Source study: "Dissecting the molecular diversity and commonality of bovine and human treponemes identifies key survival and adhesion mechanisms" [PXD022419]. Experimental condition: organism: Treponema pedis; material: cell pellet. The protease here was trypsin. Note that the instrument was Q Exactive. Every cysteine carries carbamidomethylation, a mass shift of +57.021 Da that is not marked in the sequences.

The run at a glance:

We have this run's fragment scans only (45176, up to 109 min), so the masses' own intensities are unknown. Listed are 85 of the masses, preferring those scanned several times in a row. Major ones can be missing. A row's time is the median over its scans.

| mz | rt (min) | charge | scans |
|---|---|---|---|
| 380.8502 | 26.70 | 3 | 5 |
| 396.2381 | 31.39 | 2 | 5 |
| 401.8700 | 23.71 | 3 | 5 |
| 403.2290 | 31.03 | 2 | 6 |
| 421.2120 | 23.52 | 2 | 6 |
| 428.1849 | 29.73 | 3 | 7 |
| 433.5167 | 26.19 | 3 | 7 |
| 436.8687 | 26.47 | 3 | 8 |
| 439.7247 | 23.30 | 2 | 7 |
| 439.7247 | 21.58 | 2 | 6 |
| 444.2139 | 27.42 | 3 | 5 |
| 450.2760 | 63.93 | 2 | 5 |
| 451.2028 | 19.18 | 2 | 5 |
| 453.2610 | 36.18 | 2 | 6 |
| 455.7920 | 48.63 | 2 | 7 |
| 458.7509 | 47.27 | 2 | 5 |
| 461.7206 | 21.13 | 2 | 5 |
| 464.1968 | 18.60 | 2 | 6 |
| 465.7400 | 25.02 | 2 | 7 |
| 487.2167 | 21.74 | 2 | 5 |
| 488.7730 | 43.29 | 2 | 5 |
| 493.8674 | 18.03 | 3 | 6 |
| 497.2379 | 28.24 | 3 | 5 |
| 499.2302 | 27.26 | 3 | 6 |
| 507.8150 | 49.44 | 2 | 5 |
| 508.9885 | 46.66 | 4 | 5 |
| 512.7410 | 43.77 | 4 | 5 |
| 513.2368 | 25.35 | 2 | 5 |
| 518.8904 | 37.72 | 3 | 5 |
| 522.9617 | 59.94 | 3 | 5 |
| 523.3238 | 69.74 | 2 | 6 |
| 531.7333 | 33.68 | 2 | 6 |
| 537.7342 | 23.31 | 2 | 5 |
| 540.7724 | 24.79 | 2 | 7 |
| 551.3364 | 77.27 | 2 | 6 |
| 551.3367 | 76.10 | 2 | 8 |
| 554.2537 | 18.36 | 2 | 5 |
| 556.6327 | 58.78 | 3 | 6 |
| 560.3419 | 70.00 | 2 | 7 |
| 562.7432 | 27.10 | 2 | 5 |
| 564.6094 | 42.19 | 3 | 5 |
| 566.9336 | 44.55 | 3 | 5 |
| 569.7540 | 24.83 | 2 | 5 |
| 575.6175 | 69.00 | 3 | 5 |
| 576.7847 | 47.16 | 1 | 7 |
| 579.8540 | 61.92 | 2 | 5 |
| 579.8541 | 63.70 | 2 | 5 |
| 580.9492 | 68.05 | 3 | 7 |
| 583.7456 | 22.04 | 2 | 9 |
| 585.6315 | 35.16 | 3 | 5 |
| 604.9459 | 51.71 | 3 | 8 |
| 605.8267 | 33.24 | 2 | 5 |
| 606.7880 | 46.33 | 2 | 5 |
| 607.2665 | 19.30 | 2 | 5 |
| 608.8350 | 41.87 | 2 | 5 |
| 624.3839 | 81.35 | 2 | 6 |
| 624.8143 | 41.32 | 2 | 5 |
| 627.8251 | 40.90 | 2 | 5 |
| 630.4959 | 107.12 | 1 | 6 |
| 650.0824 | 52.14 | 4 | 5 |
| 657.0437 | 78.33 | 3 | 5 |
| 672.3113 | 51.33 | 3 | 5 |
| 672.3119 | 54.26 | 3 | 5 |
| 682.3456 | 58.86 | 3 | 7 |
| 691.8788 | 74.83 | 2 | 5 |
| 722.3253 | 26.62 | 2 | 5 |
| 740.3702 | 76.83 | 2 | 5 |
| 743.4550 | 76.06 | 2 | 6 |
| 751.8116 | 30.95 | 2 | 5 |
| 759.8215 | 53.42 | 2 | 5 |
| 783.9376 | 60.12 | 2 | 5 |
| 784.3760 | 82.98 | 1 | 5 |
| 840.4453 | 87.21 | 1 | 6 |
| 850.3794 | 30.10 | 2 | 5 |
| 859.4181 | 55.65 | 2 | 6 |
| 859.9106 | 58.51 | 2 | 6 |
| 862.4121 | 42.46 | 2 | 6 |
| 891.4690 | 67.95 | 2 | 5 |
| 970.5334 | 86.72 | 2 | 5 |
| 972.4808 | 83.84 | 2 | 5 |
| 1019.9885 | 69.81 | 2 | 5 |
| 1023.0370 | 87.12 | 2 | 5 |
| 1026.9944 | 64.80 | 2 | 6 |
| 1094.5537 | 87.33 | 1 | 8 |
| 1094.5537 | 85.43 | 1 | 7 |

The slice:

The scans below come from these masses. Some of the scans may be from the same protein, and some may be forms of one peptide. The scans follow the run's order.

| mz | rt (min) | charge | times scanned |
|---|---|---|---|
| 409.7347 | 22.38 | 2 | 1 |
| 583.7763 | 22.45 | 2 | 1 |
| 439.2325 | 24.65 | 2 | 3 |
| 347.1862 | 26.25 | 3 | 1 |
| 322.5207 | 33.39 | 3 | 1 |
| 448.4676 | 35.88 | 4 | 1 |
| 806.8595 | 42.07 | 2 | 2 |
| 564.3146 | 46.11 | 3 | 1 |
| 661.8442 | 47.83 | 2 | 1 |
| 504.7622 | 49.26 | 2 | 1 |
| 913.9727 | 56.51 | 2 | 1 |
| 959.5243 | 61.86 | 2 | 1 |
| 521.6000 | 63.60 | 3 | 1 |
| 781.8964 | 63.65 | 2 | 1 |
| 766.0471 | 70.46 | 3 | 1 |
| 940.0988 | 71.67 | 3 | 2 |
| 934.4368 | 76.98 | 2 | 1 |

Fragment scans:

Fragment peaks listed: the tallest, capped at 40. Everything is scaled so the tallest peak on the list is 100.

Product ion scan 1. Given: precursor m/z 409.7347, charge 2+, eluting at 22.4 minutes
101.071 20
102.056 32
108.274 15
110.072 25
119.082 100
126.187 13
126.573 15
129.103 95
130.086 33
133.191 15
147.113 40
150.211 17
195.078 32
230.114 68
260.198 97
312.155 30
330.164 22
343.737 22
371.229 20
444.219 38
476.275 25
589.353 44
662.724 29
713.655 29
Match: TQISEIK, strong, 85%
Protein: Aspartyl/glutamyl-tRNA(Asn/Gln) amidotransferase subunit B (gatB, S5ZWZ1, Treponema pedis)
Ions assigned:
101.071 20 immonium Q
102.056 32 immonium E
108.274 15 unassigned
110.072 25 unassigned
119.082 100 unassigned
126.187 13 unassigned
126.573 15 unassigned
129.103 95 y1-18
130.086 33 y1-17
133.191 15 unassigned
147.113 40 y1
150.211 17 unassigned
195.078 32 unassigned
230.114 68 b2
260.198 97 y2
312.155 30 ISE-18 internal
330.164 22 ISE internal
343.737 22 unassigned
371.229 20 y3-18
444.219 38 unassigned
476.275 25 y4
589.353 44 y5
662.724 29 unassigned
713.655 29 unassigned

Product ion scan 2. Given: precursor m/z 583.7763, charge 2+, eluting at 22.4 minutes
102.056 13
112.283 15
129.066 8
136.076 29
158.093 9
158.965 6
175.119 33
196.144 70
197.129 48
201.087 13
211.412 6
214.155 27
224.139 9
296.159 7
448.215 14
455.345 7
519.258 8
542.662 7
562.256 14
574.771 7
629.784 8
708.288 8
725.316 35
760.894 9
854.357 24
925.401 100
Match: QLAEYNSGER, very strong, 99%
Protein: Aspartyl/glutamyl-tRNA(Asn/Gln) amidotransferase subunit B (gatB, S5ZWZ1, Treponema pedis)
Ions assigned:
102.056 13 immonium E
112.283 15 unassigned
129.066 8 unassigned
136.076 29 immonium Y
158.093 9 y1-17
158.965 6 unassigned
175.119 33 y1
196.144 70 unassigned
197.129 48 unassigned
201.087 13 AE internal
211.412 6 unassigned
214.155 27 a2
224.139 9 b2-18
296.159 7 b3-17
448.215 14 y4
455.345 7 unassigned
519.258 8 unassigned
542.662 7 unassigned
562.256 14 y5
574.771 7 prec-18(2+)
629.784 8 unassigned
708.288 8 y6-17
725.316 35 y6
760.894 9 unassigned
854.357 24 y7
925.401 100 y8

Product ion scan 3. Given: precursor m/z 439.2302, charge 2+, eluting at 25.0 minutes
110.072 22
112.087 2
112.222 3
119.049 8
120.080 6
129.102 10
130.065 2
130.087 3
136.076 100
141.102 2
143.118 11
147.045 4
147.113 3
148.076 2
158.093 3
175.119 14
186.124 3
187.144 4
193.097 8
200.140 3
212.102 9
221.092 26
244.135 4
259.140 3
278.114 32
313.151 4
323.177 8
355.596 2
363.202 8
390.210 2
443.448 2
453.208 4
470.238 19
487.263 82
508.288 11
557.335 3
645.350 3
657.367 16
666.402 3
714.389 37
Match: YGGIPNTR, very strong, 99%
Protein: Aspartyl/glutamyl-tRNA(Asn/Gln) amidotransferase subunit B (gatB, S5ZWZ1, Treponema pedis)
Ions assigned:
110.072 22 unassigned
112.087 2 immonium R-17
112.222 3 unassigned
119.049 8 unassigned
120.080 6 unassigned
129.102 10 unassigned
130.065 2 unassigned
130.087 3 unassigned
136.076 100 immonium Y
141.102 2 unassigned
143.118 11 unassigned
147.045 4 unassigned
147.113 3 unassigned
148.076 2 unassigned
158.093 3 y1-17
175.119 14 y1
186.124 3 unassigned
187.144 4 unassigned
193.097 8 a2
200.140 3 unassigned
212.102 9 PN internal
221.092 26 b2
244.135 4 y4(2+)
259.140 3 y2-17
278.114 32 b3
313.151 4 PNT internal
323.177 8 unassigned
355.596 2 unassigned
363.202 8 unassigned
390.210 2 y3
443.448 2 unassigned
453.208 4 unassigned
470.238 19 b5-18
487.263 82 y4
508.288 11 unassigned
557.335 3 unassigned
645.350 3 unassigned
657.367 16 y6
666.402 3 unassigned
714.389 37 y7

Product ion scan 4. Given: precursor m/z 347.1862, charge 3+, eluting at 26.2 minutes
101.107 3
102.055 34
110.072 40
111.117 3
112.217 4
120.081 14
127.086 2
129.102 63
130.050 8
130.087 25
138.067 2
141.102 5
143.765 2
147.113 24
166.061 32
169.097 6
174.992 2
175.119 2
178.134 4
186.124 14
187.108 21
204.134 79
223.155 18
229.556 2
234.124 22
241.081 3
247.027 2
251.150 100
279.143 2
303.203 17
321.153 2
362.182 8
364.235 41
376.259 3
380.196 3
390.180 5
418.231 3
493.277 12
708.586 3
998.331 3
Match: IHLEEDVGK, very strong, 99%
Protein: Aspartyl/glutamyl-tRNA(Asn/Gln) amidotransferase subunit B (gatB, S5ZWZ1, Treponema pedis)
Ions assigned:
101.107 3 immonium K
102.055 34 immonium E
110.072 40 immonium H
111.117 3 unassigned
112.217 4 unassigned
120.081 14 unassigned
127.086 2 unassigned
129.102 63 y1-18
130.050 8 unassigned
130.087 25 y1-17
138.067 2 unassigned
141.102 5 unassigned
143.765 2 unassigned
147.113 24 y1
166.061 32 unassigned
169.097 6 unassigned
174.992 2 unassigned
175.119 2 unassigned
178.134 4 unassigned
186.124 14 y2-18
187.108 21 y2-17
204.134 79 y2
223.155 18 a2
229.556 2 unassigned
234.124 22 unassigned
241.081 3 unassigned
247.027 2 unassigned
251.150 100 b2
279.143 2 unassigned
303.203 17 y3
321.153 2 unassigned
362.182 8 HLE-18 internal
364.235 41 b3
376.259 3 unassigned
380.196 3 HLE internal
390.180 5 unassigned
418.231 3 y4
493.277 12 b4
708.586 3 unassigned
998.331 3 unassigned

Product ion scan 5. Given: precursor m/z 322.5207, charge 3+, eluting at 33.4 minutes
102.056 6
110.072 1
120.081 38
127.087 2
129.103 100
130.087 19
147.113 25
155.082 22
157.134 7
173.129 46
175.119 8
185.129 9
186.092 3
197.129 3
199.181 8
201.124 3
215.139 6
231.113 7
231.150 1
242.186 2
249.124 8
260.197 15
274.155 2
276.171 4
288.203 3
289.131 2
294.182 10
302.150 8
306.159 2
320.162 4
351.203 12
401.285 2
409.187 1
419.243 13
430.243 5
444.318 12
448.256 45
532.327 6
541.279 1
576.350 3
Match: IEFKPGFK, very strong, 99%
Protein: Aspartyl/glutamyl-tRNA(Asn/Gln) amidotransferase subunit B (gatB, S5ZWZ1, Treponema pedis)
Ions assigned:
102.056 6 immonium E
110.072 1 unassigned
120.081 38 immonium F
127.087 2 unassigned
129.103 100 y1-18
130.087 19 y1-17
147.113 25 y1
155.082 22 unassigned
157.134 7 unassigned
173.129 46 unassigned
175.119 8 unassigned
185.129 9 unassigned
186.092 3 unassigned
197.129 3 unassigned
199.181 8 unassigned
201.124 3 unassigned
215.139 6 a2
231.113 7 unassigned
231.150 1 unassigned
242.186 2 unassigned
249.124 8 unassigned
260.197 15 unassigned
274.155 2 unassigned
276.171 4 y2-18
288.203 3 unassigned
289.131 2 unassigned
294.182 10 y2
302.150 8 PGF internal
306.159 2 unassigned
320.162 4 unassigned
351.203 12 y3
401.285 2 unassigned
409.187 1 unassigned
419.243 13 unassigned
430.243 5 y4-18
444.318 12 unassigned
448.256 45 y4
532.327 6 unassigned
541.279 1 unassigned
576.350 3 y5

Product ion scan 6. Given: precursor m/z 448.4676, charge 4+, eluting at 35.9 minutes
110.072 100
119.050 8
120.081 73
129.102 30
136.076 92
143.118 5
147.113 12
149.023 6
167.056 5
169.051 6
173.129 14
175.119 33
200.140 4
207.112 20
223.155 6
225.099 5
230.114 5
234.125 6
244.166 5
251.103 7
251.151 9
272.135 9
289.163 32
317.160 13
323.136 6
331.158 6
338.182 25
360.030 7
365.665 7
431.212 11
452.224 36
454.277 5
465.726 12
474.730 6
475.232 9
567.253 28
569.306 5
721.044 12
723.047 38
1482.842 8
Match: SLHIEGSHSYIDYNR, very strong, 99%
Protein: Aspartyl/glutamyl-tRNA(Asn/Gln) amidotransferase subunit B (gatB, S5ZWZ1, Treponema pedis)
Ions assigned:
110.072 100 immonium H
119.050 8 unassigned
120.081 73 unassigned
129.102 30 unassigned
136.076 92 immonium Y
143.118 5 unassigned
147.113 12 unassigned
149.023 6 unassigned
167.056 5 unassigned
169.051 6 unassigned
173.129 14 a2
175.119 33 y1
200.140 4 unassigned
207.112 20 unassigned
223.155 6 LH-28 internal
225.099 5 SH internal
230.114 5 unassigned
234.125 6 unassigned
244.166 5 unassigned
251.103 7 SY internal
251.151 9 LH internal
272.135 9 y2-17
289.163 32 y2
317.160 13 unassigned
323.136 6 unassigned
331.158 6 unassigned
338.182 25 b3
360.030 7 unassigned
365.665 7 unassigned
431.212 11 b8(2+)
452.224 36 y3
454.277 5 unassigned
465.726 12 unassigned
474.730 6 b9(2+)
475.232 9 unassigned
567.253 28 y4
569.306 5 unassigned
721.044 12 unassigned
723.047 38 unassigned
1482.842 8 unassigned

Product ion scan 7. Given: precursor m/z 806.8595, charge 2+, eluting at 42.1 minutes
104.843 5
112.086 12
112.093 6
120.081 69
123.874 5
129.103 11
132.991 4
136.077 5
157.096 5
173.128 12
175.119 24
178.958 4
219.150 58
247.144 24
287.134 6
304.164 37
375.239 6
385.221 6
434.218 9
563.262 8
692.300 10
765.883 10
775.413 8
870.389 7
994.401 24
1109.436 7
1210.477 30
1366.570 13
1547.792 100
Match: FVGVTDGNMEEGAMR, very strong, 99%
Protein: Aspartyl/glutamyl-tRNA(Asn/Gln) amidotransferase subunit B (gatB, S5ZWZ1, Treponema pedis)
Ions assigned:
104.843 5 unassigned
112.086 12 immonium R-17
112.093 6 unassigned
120.081 69 immonium F
123.874 5 unassigned
129.103 11 VG-28 internal
132.991 4 unassigned
136.077 5 unassigned
157.096 5 VG internal
173.128 12 unassigned
175.119 24 y1
178.958 4 unassigned
219.150 58 a2
247.144 24 b2
287.134 6 unassigned
304.164 37 b3
375.239 6 unassigned
385.221 6 b4-18
434.218 9 y4
563.262 8 y5
692.300 10 y6
765.883 10 unassigned
775.413 8 unassigned
870.389 7 unassigned
994.401 24 y9
1109.436 7 y10
1210.477 30 y11
1366.570 13 y13
1547.792 100 unassigned

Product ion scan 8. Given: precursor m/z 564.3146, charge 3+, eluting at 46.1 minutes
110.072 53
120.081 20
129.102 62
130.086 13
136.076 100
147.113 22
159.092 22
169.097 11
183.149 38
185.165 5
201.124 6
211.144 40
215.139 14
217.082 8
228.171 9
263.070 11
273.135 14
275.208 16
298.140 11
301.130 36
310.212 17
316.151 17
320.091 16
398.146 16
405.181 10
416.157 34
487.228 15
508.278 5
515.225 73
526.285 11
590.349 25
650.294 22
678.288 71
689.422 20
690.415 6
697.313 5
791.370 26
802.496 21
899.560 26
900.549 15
Match: no peptide assigned

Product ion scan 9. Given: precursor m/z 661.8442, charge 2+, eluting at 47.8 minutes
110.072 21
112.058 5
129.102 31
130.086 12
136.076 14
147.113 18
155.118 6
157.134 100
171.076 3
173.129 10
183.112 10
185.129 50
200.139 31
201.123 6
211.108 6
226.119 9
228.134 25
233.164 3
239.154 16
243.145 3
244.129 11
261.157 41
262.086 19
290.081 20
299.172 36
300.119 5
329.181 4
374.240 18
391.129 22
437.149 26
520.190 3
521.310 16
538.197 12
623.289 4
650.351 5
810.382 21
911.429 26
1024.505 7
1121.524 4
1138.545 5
Match: ALNLTCEFINK, very strong, 99%
Protein: Aspartyl/glutamyl-tRNA(Asn/Gln) amidotransferase subunit B (gatB, S5ZWZ1, Treponema pedis)
Ions assigned:
110.072 21 unassigned
112.058 5 unassigned
129.102 31 y1-18
130.086 12 y1-17
136.076 14 unassigned
147.113 18 y1
155.118 6 unassigned
157.134 100 a2
171.076 3 unassigned
173.129 10 unassigned
183.112 10 unassigned
185.129 50 b2
200.139 31 LN-28 internal
201.123 6 unassigned
211.108 6 unassigned
226.119 9 unassigned
228.134 25 LN internal
233.164 3 unassigned
239.154 16 unassigned
243.145 3 y2-18
244.129 11 y2-17
261.157 41 y2
262.086 19 TC internal
290.081 20 CE internal
299.172 36 b3
300.119 5 unassigned
329.181 4 NLT internal
374.240 18 y3
391.129 22 TCE internal
437.149 26 CEF internal
520.190 3 unassigned
521.310 16 y4
538.197 12 TCEF internal
623.289 4 unassigned
650.351 5 y5
810.382 21 y6
911.429 26 y7
1024.505 7 y8
1121.524 4 y9-17
1138.545 5 unassigned

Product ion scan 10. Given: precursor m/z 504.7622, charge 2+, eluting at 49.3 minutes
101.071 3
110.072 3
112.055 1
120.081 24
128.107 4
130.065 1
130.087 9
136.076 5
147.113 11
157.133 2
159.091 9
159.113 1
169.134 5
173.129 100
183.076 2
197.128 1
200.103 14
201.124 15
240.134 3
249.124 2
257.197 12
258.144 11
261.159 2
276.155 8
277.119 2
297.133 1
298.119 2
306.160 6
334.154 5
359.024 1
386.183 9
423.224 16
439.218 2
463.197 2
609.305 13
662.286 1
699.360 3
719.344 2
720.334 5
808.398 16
Match: SLAQWFEK, very strong, 99%
Protein: Aspartyl/glutamyl-tRNA(Asn/Gln) amidotransferase subunit B (gatB, S5ZWZ1, Treponema pedis)
Ions assigned:
101.071 3 immonium Q
110.072 3 unassigned
112.055 1 unassigned
120.081 24 immonium F
128.107 4 unassigned
130.065 1 unassigned
130.087 9 y1-17
136.076 5 unassigned
147.113 11 y1
157.133 2 unassigned
159.091 9 immonium W
159.113 1 unassigned
169.134 5 unassigned
173.129 100 a2
183.076 2 unassigned
197.128 1 unassigned
200.103 14 AQ internal
201.124 15 b2
240.134 3 unassigned
249.124 2 FE-28 internal
257.197 12 unassigned
258.144 11 y2-18
261.159 2 unassigned
276.155 8 y2
277.119 2 FE internal
297.133 1 unassigned
298.119 2 unassigned
306.160 6 WF-28 internal
334.154 5 WF internal
359.024 1 unassigned
386.183 9 AQW internal
423.224 16 y3
439.218 2 unassigned
463.197 2 WFE internal
609.305 13 y4
662.286 1 unassigned
699.360 3 unassigned
719.344 2 unassigned
720.334 5 y5-17
808.398 16 y6

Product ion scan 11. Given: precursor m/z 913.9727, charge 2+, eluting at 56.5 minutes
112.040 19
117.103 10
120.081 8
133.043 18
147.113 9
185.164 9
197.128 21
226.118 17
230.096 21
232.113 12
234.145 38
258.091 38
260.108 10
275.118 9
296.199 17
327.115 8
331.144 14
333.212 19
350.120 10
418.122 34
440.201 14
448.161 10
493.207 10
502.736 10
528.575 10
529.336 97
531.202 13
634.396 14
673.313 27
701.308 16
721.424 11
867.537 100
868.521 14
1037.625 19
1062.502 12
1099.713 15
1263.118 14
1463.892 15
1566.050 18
Match: VCPCCLGLPGALPVVSK, strong, 90%
Protein: Aspartyl/glutamyl-tRNA(Asn/Gln) amidotransferase subunit B (gatB, S5ZWZ1, Treponema pedis)
Ions assigned:
112.040 19 unassigned
117.103 10 unassigned
120.081 8 unassigned
133.043 18 immonium C(cam)
147.113 9 y1
185.164 9 unassigned
197.128 21 unassigned
226.118 17 PGA internal
230.096 21 unassigned
232.113 12 a2
234.145 38 y2
258.091 38 unassigned
260.108 10 b2
275.118 9 unassigned
296.199 17 PVV internal
327.115 8 unassigned
331.144 14 CLG internal
333.212 19 y3
350.120 10 unassigned
418.122 34 CPC internal
440.201 14 unassigned
448.161 10 unassigned
493.207 10 unassigned
502.736 10 unassigned
528.575 10 unassigned
529.336 97 y5
531.202 13 PCCL internal
634.396 14 unassigned
673.313 27 unassigned
701.308 16 PCCLGL internal
721.424 11 unassigned
867.537 100 y9
868.521 14 unassigned
1037.625 19 y11
1062.502 12 unassigned
1099.713 15 unassigned
1263.118 14 unassigned
1463.892 15 unassigned
1566.050 18 unassigned

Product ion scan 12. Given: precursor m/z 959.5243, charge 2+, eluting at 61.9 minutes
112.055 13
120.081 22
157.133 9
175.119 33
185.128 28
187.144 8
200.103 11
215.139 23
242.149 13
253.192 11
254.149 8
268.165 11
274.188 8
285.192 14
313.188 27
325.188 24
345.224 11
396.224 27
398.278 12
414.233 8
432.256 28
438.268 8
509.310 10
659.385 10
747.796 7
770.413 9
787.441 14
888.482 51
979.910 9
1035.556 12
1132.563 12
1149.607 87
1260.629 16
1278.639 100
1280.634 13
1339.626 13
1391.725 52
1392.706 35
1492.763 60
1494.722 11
Match: LAAGLTIENFTQNISAVR, very strong, 99%
Protein: PsbP C-terminal domain-containing protein (TPE_0026, S6A7R1, Treponema pedis)
Ions assigned:
112.055 13 unassigned
120.081 22 immonium F
157.133 9 a2
175.119 33 y1
185.128 28 b2
187.144 8 LT-28 internal
200.103 11 AAG internal
215.139 23 LT internal
242.149 13 AGL internal
253.192 11 unassigned
254.149 8 unassigned
268.165 11 unassigned
274.188 8 y2
285.192 14 a4
313.188 27 b4
325.188 24 unassigned
345.224 11 y3
396.224 27 unassigned
398.278 12 unassigned
414.233 8 unassigned
432.256 28 y4
438.268 8 unassigned
509.310 10 b6-18
659.385 10 y6
747.796 7 unassigned
770.413 9 y7-17
787.441 14 y7
888.482 51 y8
979.910 9 unassigned
1035.556 12 y9
1132.563 12 y10-17
1149.607 87 y10
1260.629 16 y11-18
1278.639 100 y11
1280.634 13 unassigned
1339.626 13 unassigned
1391.725 52 y12
1392.706 35 unassigned
1492.763 60 y13
1494.722 11 unassigned

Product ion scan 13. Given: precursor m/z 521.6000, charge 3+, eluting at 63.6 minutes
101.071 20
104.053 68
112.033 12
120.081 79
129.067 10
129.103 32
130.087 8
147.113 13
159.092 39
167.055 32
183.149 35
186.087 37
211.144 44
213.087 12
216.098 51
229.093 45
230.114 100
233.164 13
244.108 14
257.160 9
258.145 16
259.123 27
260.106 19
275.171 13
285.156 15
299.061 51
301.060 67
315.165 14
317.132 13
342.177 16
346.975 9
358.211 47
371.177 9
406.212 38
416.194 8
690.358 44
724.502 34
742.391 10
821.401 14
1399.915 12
Match: TNVAGWLMGQVMQK, very strong, 99%
Protein: Aspartyl/glutamyl-tRNA(Asn/Gln) amidotransferase subunit B (gatB, S5ZWZ1, Treponema pedis)
Ions assigned:
101.071 20 immonium Q
104.053 68 immonium M
112.033 12 unassigned
120.081 79 unassigned
129.067 10 unassigned
129.103 32 y1-18
130.087 8 y1-17
147.113 13 y1
159.092 39 immonium W
167.055 32 unassigned
183.149 35 unassigned
186.087 37 unassigned
211.144 44 unassigned
213.087 12 unassigned
216.098 51 b2
229.093 45 unassigned
230.114 100 unassigned
233.164 13 unassigned
244.108 14 unassigned
257.160 9 y2-18
258.145 16 y2-17
259.123 27 unassigned
260.106 19 unassigned
275.171 13 y2
285.156 15 NVA internal
299.061 51 unassigned
301.060 67 unassigned
315.165 14 b3
317.132 13 unassigned
342.177 16 NVAG internal
346.975 9 unassigned
358.211 47 unassigned
371.177 9 unassigned
406.212 38 y3
416.194 8 MGQV internal
690.358 44 y6
724.502 34 unassigned
742.391 10 b7
821.401 14 y7
1399.915 12 unassigned

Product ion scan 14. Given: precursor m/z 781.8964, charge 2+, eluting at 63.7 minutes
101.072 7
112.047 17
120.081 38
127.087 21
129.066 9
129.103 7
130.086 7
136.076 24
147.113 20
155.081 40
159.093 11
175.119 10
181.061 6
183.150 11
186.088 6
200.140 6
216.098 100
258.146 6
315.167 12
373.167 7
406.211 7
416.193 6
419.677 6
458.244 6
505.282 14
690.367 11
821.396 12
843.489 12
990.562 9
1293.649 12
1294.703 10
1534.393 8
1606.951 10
The same neutral mass as scan 13, at another charge and at about the same time. The peaks in common include that scan's b2, b3, y1, y3, y6 and y7.
Match: TNVAGWLMGQVMQK, very strong, 99%
Protein: Aspartyl/glutamyl-tRNA(Asn/Gln) amidotransferase subunit B (gatB, S5ZWZ1, Treponema pedis)
Ions assigned:
101.072 7 immonium Q
112.047 17 unassigned
120.081 38 unassigned
127.087 21 unassigned
129.066 9 AG internal
129.103 7 y1-18
130.086 7 y1-17
136.076 24 unassigned
147.113 20 y1
155.081 40 unassigned
159.093 11 immonium W
175.119 10 unassigned
181.061 6 unassigned
183.150 11 unassigned
186.088 6 GQ internal
200.140 6 unassigned
216.098 100 b2
258.146 6 y2-17
315.167 12 b3
373.167 7 unassigned
406.211 7 y3
416.193 6 unassigned
419.677 6 unassigned
458.244 6 unassigned
505.282 14 y4
690.367 11 y6
821.396 12 y7
843.489 12 unassigned
990.562 9 unassigned
1293.649 12 unassigned
1294.703 10 unassigned
1534.393 8 unassigned
1606.951 10 unassigned

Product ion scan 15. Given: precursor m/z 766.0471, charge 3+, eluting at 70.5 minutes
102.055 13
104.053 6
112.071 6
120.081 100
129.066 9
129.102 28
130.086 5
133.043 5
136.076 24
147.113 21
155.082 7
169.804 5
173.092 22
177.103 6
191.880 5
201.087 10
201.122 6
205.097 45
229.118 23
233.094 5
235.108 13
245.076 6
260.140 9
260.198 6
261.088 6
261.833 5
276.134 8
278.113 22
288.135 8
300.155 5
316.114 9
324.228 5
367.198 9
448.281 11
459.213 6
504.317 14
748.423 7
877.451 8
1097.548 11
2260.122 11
Match: FGAEDLADLVNCLEDGKITSK isolated at M+1, strong, 90%
Protein: Aspartyl/glutamyl-tRNA(Asn/Gln) amidotransferase subunit B (gatB, S5ZWZ1, Treponema pedis)
Ions assigned:
102.055 13 immonium E
104.053 6 unassigned
112.071 6 unassigned
120.081 100 immonium F
129.066 9 unassigned
129.102 28 y1-18
130.086 5 y1-17
133.043 5 immonium C(cam)
136.076 24 unassigned
147.113 21 y1
155.082 7 unassigned
169.804 5 unassigned
173.092 22 unassigned
177.103 6 a2
191.880 5 unassigned
201.087 10 unassigned
201.122 6 unassigned
205.097 45 b2
229.118 23 unassigned
233.094 5 unassigned
235.108 13 unassigned
245.076 6 unassigned
260.140 9 unassigned
260.198 6 unassigned
261.088 6 unassigned
261.833 5 unassigned
276.134 8 b3
278.113 22 unassigned
288.135 8 unassigned
300.155 5 DLA internal
316.114 9 AED internal
324.228 5 unassigned
367.198 9 unassigned
448.281 11 y4
459.213 6 unassigned
504.317 14 unassigned
748.423 7 y7
877.451 8 y8
1097.548 11 unassigned
2260.122 11 unassigned

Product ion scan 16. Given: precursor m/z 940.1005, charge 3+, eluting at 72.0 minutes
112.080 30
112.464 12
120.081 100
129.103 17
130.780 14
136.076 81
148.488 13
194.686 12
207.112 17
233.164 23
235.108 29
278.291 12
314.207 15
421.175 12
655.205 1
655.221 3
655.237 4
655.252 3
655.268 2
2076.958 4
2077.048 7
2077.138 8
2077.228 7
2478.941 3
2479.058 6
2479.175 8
Match: no confident match

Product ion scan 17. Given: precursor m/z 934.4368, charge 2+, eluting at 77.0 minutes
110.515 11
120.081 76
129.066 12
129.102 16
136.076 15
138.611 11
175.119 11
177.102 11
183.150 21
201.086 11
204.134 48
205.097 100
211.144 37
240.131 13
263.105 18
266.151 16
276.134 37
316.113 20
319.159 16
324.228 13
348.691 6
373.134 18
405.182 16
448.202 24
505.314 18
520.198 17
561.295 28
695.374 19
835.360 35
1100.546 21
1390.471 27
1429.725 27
Match: FGAEDLADLVNCLEDGK isolated at M+2, very strong, 99%
Protein: Aspartyl/glutamyl-tRNA(Asn/Gln) amidotransferase subunit B (gatB, S5ZWZ1, Treponema pedis)
Ions assigned:
110.515 11 unassigned
120.081 76 immonium F
129.066 12 GA internal
129.102 16 y1-18
136.076 15 unassigned
138.611 11 unassigned
175.119 11 unassigned
177.102 11 a2
183.150 21 unassigned
201.086 11 AE internal
204.134 48 y2
205.097 100 b2
211.144 37 unassigned
240.131 13 unassigned
263.105 18 unassigned
266.151 16 unassigned
276.134 37 b3
316.113 20 AED internal
319.159 16 y3
324.228 13 unassigned
348.691 6 unassigned
373.134 18 GAED internal
405.182 16 b4
448.202 24 y4
505.314 18 unassigned
520.198 17 b5
561.295 28 y5
695.374 19 unassigned
835.360 35 y7
1100.546 21 unassigned
1390.471 27 unassigned
1429.725 27 unassigned

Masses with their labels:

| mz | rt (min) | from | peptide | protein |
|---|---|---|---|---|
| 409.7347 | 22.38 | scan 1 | TQISEIK | gatB |
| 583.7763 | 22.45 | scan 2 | QLAEYNSGER | gatB |
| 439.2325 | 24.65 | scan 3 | YGGIPNTR | gatB |
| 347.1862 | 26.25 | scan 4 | IHLEEDVGK | gatB |
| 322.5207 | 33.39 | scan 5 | IEFKPGFK | gatB |
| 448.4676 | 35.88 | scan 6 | SLHIEGSHSYIDYNR | gatB |
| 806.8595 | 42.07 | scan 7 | FVGVTDGNMEEGAMR | gatB |
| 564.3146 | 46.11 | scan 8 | no label | - |
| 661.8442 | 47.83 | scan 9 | ALNLTCEFINK | gatB |
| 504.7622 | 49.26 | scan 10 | SLAQWFEK | gatB |
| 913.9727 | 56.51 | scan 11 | VCPCCLGLPGALPVVSK | gatB |
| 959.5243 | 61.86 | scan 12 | LAAGLTIENFTQNISAVR | PsbP C-terminal domain-containing protein (S6A7R1) |
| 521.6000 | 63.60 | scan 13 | TNVAGWLMGQVMQK | gatB |
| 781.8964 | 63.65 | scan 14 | TNVAGWLMGQVMQK | gatB |
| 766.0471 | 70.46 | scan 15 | FGAEDLADLVNCLEDGKITSK isolated at M+1 | gatB |
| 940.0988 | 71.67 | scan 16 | no label | - |
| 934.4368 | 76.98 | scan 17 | FGAEDLADLVNCLEDGK isolated at M+2 | gatB |

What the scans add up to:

- Scans 1, 2, 3, 4, 5, 6, 7, 9, 10, 11, 13, 14, 15 and 17: 13 peptides of Aspartyl/glutamyl-tRNA(Asn/Gln) amidotransferase subunit B (gatB, S5ZWZ1, Treponema pedis). These scans cover residues 35-59, 132-155, 188-202, 220-226, 245-262, 296-306, 341-348, 383-403 and 460-473 of its 496 residues.